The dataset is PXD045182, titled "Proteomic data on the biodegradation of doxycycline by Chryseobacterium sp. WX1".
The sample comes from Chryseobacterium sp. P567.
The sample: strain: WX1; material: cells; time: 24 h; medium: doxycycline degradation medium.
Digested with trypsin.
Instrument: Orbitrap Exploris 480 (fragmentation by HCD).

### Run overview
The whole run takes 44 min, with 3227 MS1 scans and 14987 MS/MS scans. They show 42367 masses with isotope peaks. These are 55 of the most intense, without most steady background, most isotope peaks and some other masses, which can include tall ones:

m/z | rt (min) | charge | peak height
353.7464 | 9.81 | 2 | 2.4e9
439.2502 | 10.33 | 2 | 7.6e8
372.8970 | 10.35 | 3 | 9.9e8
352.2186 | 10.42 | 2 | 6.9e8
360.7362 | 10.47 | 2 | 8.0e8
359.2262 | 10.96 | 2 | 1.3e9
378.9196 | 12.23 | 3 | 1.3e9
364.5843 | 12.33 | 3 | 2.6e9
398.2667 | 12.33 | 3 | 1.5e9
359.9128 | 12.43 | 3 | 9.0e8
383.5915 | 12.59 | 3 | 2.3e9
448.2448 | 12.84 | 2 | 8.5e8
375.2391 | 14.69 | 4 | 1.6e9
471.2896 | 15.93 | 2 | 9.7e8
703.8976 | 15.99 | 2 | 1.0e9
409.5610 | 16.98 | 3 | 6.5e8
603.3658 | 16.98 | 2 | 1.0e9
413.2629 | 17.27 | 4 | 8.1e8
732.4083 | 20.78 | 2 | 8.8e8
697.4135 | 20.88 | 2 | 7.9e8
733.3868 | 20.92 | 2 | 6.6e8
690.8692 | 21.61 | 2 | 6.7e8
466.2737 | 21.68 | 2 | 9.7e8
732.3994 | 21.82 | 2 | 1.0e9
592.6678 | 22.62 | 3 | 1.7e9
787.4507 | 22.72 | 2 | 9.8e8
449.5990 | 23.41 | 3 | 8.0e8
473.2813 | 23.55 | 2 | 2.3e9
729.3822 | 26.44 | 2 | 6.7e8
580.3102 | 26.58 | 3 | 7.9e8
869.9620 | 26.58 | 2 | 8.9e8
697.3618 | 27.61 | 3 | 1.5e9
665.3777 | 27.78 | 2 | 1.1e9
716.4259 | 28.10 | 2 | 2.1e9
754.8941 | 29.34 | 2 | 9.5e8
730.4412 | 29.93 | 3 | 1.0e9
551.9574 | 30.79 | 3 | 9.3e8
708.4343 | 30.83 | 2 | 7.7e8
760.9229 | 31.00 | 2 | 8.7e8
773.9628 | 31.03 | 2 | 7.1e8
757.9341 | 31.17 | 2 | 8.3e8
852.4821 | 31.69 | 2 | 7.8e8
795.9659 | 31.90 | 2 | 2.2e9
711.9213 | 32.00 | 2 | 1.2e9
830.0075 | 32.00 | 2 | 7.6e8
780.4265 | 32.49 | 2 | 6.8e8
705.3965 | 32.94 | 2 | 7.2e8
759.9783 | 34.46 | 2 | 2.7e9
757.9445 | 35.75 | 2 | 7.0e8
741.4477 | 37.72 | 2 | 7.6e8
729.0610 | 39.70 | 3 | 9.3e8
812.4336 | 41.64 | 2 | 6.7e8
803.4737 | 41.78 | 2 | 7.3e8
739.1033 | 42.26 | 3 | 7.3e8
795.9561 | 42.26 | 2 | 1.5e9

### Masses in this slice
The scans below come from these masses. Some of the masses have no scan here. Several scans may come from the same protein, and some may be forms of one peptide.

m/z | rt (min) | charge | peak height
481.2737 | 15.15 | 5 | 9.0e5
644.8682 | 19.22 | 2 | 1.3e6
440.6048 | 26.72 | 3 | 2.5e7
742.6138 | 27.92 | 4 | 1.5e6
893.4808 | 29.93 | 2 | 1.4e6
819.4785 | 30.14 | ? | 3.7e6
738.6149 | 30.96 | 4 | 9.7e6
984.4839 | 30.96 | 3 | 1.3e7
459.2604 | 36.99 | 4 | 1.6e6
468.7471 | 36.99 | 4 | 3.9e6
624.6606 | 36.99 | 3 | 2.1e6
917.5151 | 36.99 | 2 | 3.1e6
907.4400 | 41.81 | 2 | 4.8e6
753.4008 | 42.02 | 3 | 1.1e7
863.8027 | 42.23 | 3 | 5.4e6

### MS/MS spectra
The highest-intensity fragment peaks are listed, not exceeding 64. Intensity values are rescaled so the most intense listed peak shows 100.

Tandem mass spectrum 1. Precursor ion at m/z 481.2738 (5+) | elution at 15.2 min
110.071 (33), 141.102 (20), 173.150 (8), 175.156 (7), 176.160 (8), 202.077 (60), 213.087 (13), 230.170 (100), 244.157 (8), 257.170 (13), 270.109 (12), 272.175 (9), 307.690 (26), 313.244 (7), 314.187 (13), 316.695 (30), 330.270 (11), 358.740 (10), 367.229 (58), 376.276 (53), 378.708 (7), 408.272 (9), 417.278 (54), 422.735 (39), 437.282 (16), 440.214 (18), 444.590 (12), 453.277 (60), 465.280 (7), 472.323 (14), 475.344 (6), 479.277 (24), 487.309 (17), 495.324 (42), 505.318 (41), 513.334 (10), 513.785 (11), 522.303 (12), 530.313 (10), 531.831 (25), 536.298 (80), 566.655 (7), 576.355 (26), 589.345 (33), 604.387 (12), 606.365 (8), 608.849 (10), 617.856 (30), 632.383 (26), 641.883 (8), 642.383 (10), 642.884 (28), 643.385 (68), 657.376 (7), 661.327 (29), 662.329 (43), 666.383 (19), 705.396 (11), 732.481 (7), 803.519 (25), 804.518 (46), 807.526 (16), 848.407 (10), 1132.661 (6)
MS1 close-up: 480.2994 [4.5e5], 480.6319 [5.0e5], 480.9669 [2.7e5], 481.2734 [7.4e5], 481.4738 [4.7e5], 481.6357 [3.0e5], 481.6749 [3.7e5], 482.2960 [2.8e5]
Annotation: y1+ = 376.276, y2+ = 505.318, y3+ = 576.355, y4+ = 705.396, y5++ = 531.831, y6++ = 589.345, y7++ = 617.856, y8++ = 666.383, y8+++ = 444.590, b2+ = 495.324, b3+ = 632.383, b3++ = 316.695, b5++ = 422.735, b6++ = 479.277, b7++ = 536.298, b11+++ = 566.655, y2-H2O+ = 487.309, y2-H2O++ = 244.157, y7-H2O++ = 608.849, y8-H2O++ = 657.376, b3-H2O++ = 307.690, b10-NH3++ = 662.329, a1+ = 330.270, a3+ = 604.387, internal-PD = 213.087, internal-PGD = 270.109, internal-PDLN = 440.214, internal-GDK(+229.16) = 530.313, immonium H = 110.071, intact tag = 230.170
Rank 1: K(+229.16)HHPDLNPGDK(+229.16)EAEK(+229.16) (fair, 75%); else (+229.16)-KHHPDLNPGDK(+229.16)EAEK(+229.16) (speculative, 20%)
Same sequence; the site is what is uncertain.

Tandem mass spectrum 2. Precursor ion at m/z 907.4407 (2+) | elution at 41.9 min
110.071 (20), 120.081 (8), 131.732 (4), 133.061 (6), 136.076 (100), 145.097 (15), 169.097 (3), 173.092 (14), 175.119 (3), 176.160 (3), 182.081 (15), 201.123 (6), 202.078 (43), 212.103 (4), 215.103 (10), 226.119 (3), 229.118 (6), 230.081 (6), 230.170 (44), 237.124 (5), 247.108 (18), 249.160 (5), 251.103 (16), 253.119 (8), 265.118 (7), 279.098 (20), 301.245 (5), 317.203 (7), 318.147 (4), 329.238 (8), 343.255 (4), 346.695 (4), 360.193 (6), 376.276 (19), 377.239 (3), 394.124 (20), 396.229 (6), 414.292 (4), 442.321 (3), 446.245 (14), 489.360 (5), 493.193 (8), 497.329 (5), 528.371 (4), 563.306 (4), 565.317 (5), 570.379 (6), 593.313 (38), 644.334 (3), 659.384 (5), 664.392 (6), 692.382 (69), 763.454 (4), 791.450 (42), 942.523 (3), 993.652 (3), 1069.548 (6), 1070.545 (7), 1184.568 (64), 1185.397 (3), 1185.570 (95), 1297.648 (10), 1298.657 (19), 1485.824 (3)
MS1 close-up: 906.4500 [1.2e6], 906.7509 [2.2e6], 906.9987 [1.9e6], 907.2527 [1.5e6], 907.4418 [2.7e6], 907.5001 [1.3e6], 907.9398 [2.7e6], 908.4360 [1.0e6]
Annotation: y1+ = 182.081, y2+ = 253.119, b1+ = 317.203, b2+ = 446.245, b3+ = 593.313, b4+ = 692.382, b5+ = 791.450, b7+ = 1069.548, b8+ = 1184.568, b9+ = 1297.648, a3+ = 565.317, a5+ = 763.454, internal-TA-CO = 145.097, internal-TA = 173.092, internal-DL-CO = 201.123, internal-VD = 215.103, internal-DL = 229.118, internal-YT-CO = 237.124, internal-YT-H2O = 247.108, internal-DY-CO = 251.103, internal-YT = 265.118, internal-DY = 279.098, internal-DYD = 394.124, internal-VDYD = 493.193, immonium F = 120.081, immonium Y = 136.076, intact tag = 230.170, b7+ M+1 = 1070.545
Rank 1: (+229.16)-SEFVVDYDLYTAY (firm, 99%)

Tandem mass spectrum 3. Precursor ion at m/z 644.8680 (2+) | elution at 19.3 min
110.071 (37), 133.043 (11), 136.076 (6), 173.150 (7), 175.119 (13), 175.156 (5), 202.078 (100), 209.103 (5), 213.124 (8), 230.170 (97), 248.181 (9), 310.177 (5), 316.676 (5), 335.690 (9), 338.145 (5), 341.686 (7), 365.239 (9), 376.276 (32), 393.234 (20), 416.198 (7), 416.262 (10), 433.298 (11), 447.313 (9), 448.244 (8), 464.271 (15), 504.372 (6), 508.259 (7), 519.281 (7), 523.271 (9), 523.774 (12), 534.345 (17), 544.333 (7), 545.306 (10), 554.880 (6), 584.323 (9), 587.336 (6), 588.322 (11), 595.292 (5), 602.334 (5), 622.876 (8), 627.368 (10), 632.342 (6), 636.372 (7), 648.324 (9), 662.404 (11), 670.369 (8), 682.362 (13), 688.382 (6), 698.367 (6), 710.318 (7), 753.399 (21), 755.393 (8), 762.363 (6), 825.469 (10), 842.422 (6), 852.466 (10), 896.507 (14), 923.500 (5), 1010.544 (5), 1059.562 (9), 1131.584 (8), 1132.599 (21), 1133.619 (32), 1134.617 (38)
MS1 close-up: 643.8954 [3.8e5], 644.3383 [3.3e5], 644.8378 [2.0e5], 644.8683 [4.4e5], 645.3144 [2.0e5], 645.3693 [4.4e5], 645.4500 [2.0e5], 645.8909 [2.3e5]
Annotation: y1+ = 376.276, y2+ = 447.313, y3+ = 534.345, y4+ = 662.404, y5+ = 825.469, y6+ = 896.507, b1+ = 393.234, b2+ = 464.271, b4+ = 755.393, b5+ = 842.422, a1+ = 365.239, immonium Y = 136.076, intact tag = 230.170
Rank 1: (+229.16)-YAYQSAK(+229.16) (firm, 99%)

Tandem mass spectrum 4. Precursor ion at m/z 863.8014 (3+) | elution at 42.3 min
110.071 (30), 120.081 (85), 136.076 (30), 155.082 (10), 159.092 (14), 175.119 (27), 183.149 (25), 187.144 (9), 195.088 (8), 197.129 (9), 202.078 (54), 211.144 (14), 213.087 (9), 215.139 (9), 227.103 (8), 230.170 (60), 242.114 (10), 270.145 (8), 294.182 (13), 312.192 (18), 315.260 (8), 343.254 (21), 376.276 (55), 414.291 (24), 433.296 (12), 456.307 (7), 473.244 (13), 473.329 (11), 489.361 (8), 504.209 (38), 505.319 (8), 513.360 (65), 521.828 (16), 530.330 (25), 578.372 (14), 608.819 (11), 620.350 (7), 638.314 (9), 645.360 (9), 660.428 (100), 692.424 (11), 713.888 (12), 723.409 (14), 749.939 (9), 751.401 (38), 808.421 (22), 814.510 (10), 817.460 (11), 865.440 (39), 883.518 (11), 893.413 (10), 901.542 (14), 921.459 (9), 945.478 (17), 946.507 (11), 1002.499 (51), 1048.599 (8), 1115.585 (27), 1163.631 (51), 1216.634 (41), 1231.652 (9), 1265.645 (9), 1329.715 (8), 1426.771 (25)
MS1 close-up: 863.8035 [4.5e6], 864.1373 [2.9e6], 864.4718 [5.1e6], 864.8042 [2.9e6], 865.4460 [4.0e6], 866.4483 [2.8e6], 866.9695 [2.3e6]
Annotation: y1+ = 175.119, y4+ = 530.330, y5+ = 645.360, y6+ = 808.421, y7+ = 945.478, y7++ = 473.244, y8+ = 1002.499, y9+ = 1115.585, y10+ = 1216.634, y10++ = 608.819, y11+ = 1329.715, y12+ = 1426.771, y12++ = 713.888, b1+ = 343.254, b2+ = 414.291, b3+ = 513.360, b4+ = 660.428, b6+ = 814.510, b7+ = 901.542, b8+ = 1048.599, b9+ = 1163.631, b7-H2O+ = 883.518, a1+ = 315.260, internal-PG = 155.082, internal-PI-CO = 183.149, internal-IT-CO = 187.144, internal-GH = 195.088, internal-IT-H2O = 197.129, internal-PI = 211.144, internal-DP = 213.087, internal-IT = 215.139, internal-PGS = 242.114, internal-PIT-H2O = 294.182, internal-PIT = 312.192, internal-PGSFD = 504.209, immonium H = 110.071, immonium F = 120.081, immonium Y = 136.076, intact tag = 230.170
Rank 1: (+229.16)-IAVFPGSFDPITLGHYDIIER (firm, 99%)

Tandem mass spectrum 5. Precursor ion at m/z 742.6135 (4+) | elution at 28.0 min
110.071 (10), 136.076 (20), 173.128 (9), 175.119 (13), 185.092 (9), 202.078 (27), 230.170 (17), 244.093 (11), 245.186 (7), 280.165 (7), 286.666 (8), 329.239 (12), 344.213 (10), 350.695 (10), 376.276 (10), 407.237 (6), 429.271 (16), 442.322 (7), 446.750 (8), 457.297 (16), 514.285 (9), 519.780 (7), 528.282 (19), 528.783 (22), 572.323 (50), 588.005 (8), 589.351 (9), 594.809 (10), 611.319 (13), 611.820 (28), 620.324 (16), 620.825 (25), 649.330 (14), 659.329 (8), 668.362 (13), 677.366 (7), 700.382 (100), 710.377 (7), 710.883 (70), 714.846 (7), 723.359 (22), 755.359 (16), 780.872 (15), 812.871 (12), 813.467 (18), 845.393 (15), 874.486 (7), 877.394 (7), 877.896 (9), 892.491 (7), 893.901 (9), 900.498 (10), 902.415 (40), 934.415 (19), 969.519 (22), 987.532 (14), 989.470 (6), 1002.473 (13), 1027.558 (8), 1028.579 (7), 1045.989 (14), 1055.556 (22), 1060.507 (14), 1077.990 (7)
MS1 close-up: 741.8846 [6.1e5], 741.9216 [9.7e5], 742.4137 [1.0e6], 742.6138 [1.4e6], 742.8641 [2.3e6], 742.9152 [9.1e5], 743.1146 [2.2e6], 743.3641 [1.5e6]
Annotation: y1+ = 175.119, y5+ = 649.330, y12++ = 755.359, y13++ = 812.871, y14++ = 877.394, y15++ = 934.415, y18++ = 1077.990, b1+ = 344.213, b2+ = 457.297, b3+ = 572.323, b4+ = 700.382, b5+ = 813.467, b6+ = 900.498, b7+ = 987.532, y12-CH4SO++ = 723.359, y13-CH4SO++ = 780.872, y14-CH4SO++ = 845.393, y15-CH4SO++ = 902.415, y18-CH4SO++ = 1045.989, b7-H2O+ = 969.519, intact tag = 230.170, y14++ M+1 = 877.896
Rank 1: (+229.16)-NLDQISSINEDQEQAM(+15.99)TRPETFR (firm, 99%)

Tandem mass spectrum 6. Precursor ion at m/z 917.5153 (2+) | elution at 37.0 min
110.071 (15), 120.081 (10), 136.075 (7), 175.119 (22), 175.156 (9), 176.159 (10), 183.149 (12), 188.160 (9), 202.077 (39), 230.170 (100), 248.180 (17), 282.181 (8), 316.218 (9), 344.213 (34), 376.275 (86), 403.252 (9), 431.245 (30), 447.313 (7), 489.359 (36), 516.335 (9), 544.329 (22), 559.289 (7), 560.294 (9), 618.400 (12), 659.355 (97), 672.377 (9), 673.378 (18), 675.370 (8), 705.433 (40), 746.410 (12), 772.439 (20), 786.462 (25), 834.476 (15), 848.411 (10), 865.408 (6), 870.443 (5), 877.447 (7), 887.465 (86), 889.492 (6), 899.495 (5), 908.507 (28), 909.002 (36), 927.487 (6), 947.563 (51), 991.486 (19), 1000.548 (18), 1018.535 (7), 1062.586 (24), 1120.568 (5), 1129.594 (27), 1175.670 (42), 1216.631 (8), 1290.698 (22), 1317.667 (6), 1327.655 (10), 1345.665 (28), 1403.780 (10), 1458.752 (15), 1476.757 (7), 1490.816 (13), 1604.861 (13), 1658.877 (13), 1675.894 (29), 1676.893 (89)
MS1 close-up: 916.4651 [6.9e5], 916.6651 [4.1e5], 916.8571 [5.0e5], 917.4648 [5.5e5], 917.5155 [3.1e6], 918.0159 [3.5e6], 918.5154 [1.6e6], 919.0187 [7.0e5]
Annotation: y1+ = 376.275, y2+ = 489.359, y3+ = 618.400, y4+ = 705.433, y5+ = 834.476, y6+ = 947.563, y7+ = 1062.586, y8+ = 1175.670, y9+ = 1290.698, y10+ = 1403.780, y11+ = 1490.816, b1+ = 344.213, b2+ = 431.245, b3+ = 544.329, b4+ = 659.355, b5+ = 772.439, b6+ = 887.465, b7+ = 1000.548, b8+ = 1129.594, b9+ = 1216.631, b10+ = 1345.665, b11+ = 1458.752, b6-NH3+ = 870.443, b10-H2O+ = 1327.655, a1+ = 316.218, a2+ = 403.252, a3+ = 516.335, a10+ = 1317.667, precursor-H2O++ = 908.507, precursor-NH3++ = 909.002, intact tag = 230.170
Rank 1: (+229.16)-NSLDLDLESEIK(+229.16) (firm, 99%)

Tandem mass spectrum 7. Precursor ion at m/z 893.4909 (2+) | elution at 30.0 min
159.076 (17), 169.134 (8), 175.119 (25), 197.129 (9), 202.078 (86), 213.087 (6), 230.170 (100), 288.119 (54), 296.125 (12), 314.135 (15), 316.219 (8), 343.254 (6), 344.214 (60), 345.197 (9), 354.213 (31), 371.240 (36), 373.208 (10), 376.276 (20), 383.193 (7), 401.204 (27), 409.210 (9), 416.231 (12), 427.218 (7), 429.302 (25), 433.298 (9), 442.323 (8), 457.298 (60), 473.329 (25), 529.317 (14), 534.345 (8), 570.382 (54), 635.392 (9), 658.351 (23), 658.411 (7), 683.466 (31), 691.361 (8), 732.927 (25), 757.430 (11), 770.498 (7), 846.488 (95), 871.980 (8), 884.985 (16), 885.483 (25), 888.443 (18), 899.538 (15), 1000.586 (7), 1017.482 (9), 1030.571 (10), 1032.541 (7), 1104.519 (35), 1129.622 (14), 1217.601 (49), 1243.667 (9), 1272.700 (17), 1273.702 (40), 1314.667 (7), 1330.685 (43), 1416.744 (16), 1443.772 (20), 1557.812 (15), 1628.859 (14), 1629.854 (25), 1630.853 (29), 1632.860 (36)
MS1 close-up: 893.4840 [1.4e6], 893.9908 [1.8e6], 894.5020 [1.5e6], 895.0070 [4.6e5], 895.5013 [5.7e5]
Annotation: y1+ = 376.276, y2+ = 433.298, y3+ = 534.345, y4+ = 635.392, y6+ = 846.488, y10+ = 1272.700, b2+ = 159.076, b3+ = 288.119, b4+ = 401.204, b4-H2O+ = 383.193, a4+ = 373.208, precursor-NH3++ = 884.985, intact tag = 230.170, precursor-NH3++ M+1 = 885.483
Rank 1: TGEILPDTIPNTTGK(+229.16) (firm, 99%)

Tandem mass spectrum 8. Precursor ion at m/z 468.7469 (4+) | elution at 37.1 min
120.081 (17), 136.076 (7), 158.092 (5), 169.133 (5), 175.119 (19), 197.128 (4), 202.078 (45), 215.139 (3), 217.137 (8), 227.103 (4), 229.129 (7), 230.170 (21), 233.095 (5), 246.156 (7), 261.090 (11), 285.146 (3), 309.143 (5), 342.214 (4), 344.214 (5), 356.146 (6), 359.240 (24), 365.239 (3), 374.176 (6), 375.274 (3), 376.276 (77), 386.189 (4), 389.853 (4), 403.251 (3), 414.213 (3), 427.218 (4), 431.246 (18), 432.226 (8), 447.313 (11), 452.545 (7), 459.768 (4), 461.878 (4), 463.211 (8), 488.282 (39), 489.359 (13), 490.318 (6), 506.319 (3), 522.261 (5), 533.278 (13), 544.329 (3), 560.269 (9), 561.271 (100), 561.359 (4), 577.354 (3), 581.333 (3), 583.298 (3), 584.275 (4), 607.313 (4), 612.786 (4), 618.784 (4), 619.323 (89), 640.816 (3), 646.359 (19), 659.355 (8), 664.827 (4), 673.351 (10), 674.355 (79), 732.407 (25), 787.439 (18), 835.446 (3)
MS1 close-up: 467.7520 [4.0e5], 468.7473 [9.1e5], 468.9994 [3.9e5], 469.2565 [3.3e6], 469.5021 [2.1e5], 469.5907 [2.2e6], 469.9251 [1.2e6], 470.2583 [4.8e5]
Relative to scan 6, the neutral mass is about 37.94 Da heavier. Recurring here: that scan's b1+, b2+, b3+, b4+, y1+ and y2+.
Annotation: y1+ = 376.276, y2+ = 489.359, y8++ = 607.313, y9++ = 664.827, b1+ = 344.214, b2+ = 431.246, b3+ = 544.329, b4+ = 659.355, a2+ = 403.251, intact tag = 230.170
Rank 1: (+229.16)-NSLDLDLESEIK(+229.16) with a calcium ion in place of two protons (+37.947 Da) (unlocalised) (good, 90%)

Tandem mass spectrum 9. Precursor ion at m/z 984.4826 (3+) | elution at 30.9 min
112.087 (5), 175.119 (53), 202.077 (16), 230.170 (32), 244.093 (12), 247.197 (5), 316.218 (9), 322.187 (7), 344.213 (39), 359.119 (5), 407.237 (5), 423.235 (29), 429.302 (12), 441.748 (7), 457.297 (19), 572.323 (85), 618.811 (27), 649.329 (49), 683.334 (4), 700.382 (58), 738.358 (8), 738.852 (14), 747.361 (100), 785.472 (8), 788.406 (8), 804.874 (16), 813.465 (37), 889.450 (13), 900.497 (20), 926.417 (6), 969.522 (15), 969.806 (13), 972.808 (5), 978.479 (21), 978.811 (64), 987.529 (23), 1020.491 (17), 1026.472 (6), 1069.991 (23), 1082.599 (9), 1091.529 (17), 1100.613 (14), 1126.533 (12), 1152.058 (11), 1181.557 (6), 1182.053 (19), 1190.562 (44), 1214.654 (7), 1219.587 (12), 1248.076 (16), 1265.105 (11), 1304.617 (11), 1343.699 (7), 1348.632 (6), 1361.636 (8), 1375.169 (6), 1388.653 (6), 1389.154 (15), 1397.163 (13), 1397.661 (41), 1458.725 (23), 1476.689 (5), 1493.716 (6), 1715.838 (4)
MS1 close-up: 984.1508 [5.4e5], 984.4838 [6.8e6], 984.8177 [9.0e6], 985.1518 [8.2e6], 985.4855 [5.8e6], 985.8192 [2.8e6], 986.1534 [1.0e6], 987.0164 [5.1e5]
Against scan 5, this peptide measures about 16.00 Da lighter. Recurring here: that scan's b2+, b3+, b4+, b5+, b6+, b7+, y1+ and y5+. Moved by the same mass, divided by the ion's charge: scan 5's y12++ to 747.361, y13++ to 804.874, y15++ to 926.417, y18++ to 1069.991.
Annotation: y1+ = 175.119, y2+ = 322.187, y3+ = 423.235, y5+ = 649.329, y10++ = 618.811, y11++ = 683.334, y12+ = 1493.716, y12++ = 747.361, y13++ = 804.874, y15++ = 926.417, y17++ = 1026.472, y18++ = 1069.991, y19++ = 1126.533, y20++ = 1190.562, y21++ = 1248.076, y22++ = 1304.617, b1+ = 344.213, b2+ = 457.297, b3+ = 572.323, b4+ = 700.382, b5+ = 813.465, b6+ = 900.497, b7+ = 987.529, b8+ = 1100.613, b9+ = 1214.654, b10+ = 1343.699, b11+ = 1458.725, b13+ = 1715.838, b18++ = 1152.058, b20++ = 1265.105, b22++ = 1389.154, y6-NH3+ = 788.406, y7-NH3+ = 889.450, y8-NH3+ = 1020.491, y9-NH3+ = 1091.529, y10-NH3+ = 1219.587, y11-NH3+ = 1348.632, y12-NH3+ = 1476.689, y12-H2O++ = 738.358, y12-NH3++ = 738.852, y20-H2O++ = 1181.557, y20-NH3++ = 1182.053, b7-H2O+ = 969.522, b8-H2O+ = 1082.599, a1+ = 316.218, a2+ = 429.302, a5+ = 785.472, precursor-H2O+++ = 978.479, precursor-NH3+++ = 978.811, internal-DQ = 244.093, internal-NED = 359.119, immonium R-NH3 = 112.087, intact tag = 230.170
Rank 1: (+229.16)-NLDQISSINEDQEQAMTRPETFR (firm, 99%)

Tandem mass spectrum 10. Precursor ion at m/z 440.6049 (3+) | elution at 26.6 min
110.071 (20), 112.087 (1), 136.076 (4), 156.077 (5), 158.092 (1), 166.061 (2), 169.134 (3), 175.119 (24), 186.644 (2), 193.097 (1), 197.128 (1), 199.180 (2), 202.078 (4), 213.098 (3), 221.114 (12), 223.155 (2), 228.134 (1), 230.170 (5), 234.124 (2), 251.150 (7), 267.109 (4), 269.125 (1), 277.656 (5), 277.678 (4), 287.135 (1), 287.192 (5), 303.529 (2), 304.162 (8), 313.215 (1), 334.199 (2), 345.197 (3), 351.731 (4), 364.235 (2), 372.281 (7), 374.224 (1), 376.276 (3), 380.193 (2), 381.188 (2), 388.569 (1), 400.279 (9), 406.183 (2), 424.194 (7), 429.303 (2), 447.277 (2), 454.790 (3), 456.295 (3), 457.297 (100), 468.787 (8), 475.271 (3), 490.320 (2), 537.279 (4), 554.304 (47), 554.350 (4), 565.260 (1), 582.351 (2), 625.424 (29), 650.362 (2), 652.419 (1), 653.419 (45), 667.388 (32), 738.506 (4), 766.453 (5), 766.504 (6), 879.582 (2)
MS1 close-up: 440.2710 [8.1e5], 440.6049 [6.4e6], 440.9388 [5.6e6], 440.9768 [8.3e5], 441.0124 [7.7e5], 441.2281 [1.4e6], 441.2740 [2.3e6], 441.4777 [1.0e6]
Annotation: y1+ = 175.119, y2+ = 304.162, y3++ = 221.114, y4+ = 554.304, y4++ = 277.656, y5+ = 667.388, y5++ = 334.199, y6+ = 766.453, b1+ = 287.192, b2+ = 400.279, b3+ = 457.297, b4+ = 554.350, b5+ = 653.419, b6+ = 766.504, b7+ = 879.582, y1-NH3+ = 158.092, y2-NH3+ = 287.135, y3-NH3+ = 424.194, y4-NH3+ = 537.279, y5-NH3+ = 650.362, a2+ = 372.281, a3+ = 429.303, a5+ = 625.424, a6+ = 738.506, internal-PV-CO = 169.134, internal-PV = 197.128, internal-LH-CO = 223.155, internal-LH = 251.150, internal-HE = 267.109, internal-ILH = 364.235, internal-LHE = 380.193, immonium H = 110.071, immonium R-NH3 = 112.087, intact tag = 230.170
Rank 1: (+229.16)-GIGPVILHER (firm, 99%)

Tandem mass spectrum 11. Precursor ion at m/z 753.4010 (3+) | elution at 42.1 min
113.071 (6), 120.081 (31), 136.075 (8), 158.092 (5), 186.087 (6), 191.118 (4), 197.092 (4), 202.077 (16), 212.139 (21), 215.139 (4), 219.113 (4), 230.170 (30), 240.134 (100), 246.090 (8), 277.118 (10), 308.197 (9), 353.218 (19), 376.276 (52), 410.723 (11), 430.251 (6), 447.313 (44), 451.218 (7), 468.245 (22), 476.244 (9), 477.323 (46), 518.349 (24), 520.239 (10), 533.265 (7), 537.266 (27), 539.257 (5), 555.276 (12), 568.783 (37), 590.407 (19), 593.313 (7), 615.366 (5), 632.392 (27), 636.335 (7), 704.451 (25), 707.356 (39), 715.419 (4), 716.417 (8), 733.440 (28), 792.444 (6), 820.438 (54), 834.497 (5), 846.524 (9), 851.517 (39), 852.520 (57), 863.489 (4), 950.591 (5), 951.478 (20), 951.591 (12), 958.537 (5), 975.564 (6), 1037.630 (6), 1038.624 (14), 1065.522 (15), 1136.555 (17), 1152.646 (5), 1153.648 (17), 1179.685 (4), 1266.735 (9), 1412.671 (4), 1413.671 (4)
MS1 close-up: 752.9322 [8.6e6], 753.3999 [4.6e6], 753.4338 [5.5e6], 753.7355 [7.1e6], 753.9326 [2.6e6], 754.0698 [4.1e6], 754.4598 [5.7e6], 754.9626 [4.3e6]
Annotation: y1+ = 376.276, y2+ = 447.313, y3+ = 518.349, y4+ = 632.392, y5+ = 733.440, y6+ = 846.524, y7+ = 975.564, b2+ = 430.251, b3+ = 593.313, b4+ = 707.356, b5+ = 820.438, b6+ = 951.478, b7+ = 1065.522, b8+ = 1136.555, b10+ = 1412.671, y4-NH3+ = 615.366, y5-NH3+ = 716.417, y7-NH3+ = 958.537, a5+ = 792.444, internal-EYNL = 520.239, immonium F = 120.081, immonium Y = 136.075, intact tag = 230.170, b10+ M+1 = 1413.671
Rank 1: (+229.16)-AEYNLMNAFELTNAAK(+229.16) (firm, 99%)

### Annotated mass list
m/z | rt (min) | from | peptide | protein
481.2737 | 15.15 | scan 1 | K(+229.16)HHPDLNPGDK(+229.16)EAEK(+229.16) (site uncertain) | J domain-containing protein (A0A411DJ72)
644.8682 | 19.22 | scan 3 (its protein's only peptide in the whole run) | (+229.16)-YAYQSAK(+229.16) | Uncharacterized protein (A0A1N7JRP3) (rests on one peptide)
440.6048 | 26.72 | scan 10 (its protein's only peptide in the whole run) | (+229.16)-GIGPVILHER | Thioesterase (A0A411DS00) (rests on one peptide)
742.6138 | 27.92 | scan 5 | (+229.16)-NLDQISSINEDQEQAM(+15.99)TRPETFR | RagB/SusD family nutrient uptake outer membrane protein (A0A411DJG9)
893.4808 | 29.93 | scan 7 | TGEILPDTIPNTTGK(+229.16) | Proline-specific endopeptidase (A0A411DRD6)
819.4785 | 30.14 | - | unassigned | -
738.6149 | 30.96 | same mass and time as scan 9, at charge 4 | (+229.16)-NLDQISSINEDQEQAMTRPETFR | RagB/SusD family nutrient uptake outer membrane protein (A0A411DJG9)
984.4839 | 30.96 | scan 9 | (+229.16)-NLDQISSINEDQEQAMTRPETFR | RagB/SusD family nutrient uptake outer membrane protein (A0A411DJG9)
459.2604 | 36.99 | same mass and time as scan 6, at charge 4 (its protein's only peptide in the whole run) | (+229.16)-NSLDLDLESEIK(+229.16) | DinB family protein (A0A411DPV2) (rests on one peptide)
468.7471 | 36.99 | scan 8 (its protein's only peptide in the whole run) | (+229.16)-NSLDLDLESEIK(+229.16) with a calcium ion in place of two protons (+37.947 Da); the site is not settled | DinB family protein (A0A411DPV2) (rests on one peptide)
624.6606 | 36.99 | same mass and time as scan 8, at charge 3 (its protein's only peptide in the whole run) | (+229.16)-NSLDLDLESEIK(+229.16) with a calcium ion in place of two protons (+37.947 Da); the site is not settled | DinB family protein (A0A411DPV2) (rests on one peptide)
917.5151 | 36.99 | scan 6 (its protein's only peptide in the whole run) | (+229.16)-NSLDLDLESEIK(+229.16) | DinB family protein (A0A411DPV2) (rests on one peptide)
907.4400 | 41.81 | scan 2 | (+229.16)-SEFVVDYDLYTAY | a variant or close relative of RagB/SusD family nutrient uptake outer membrane protein (A0A411DJG9)
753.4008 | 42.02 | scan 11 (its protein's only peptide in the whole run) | (+229.16)-AEYNLMNAFELTNAAK(+229.16) | a variant or close relative of Efflux transporter outer membrane subunit (A0A1Z3VZU9) (rests on one peptide)
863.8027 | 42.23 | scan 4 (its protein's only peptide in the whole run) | (+229.16)-IAVFPGSFDPITLGHYDIIER | coaD (rests on one peptide)

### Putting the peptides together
- Scans 2, 5 and 9: 2 peptides of RagB/SusD family nutrient uptake outer membrane protein (EU348_04205, A0A411DJG9, Chryseobacterium indologenes) or of its close relatives.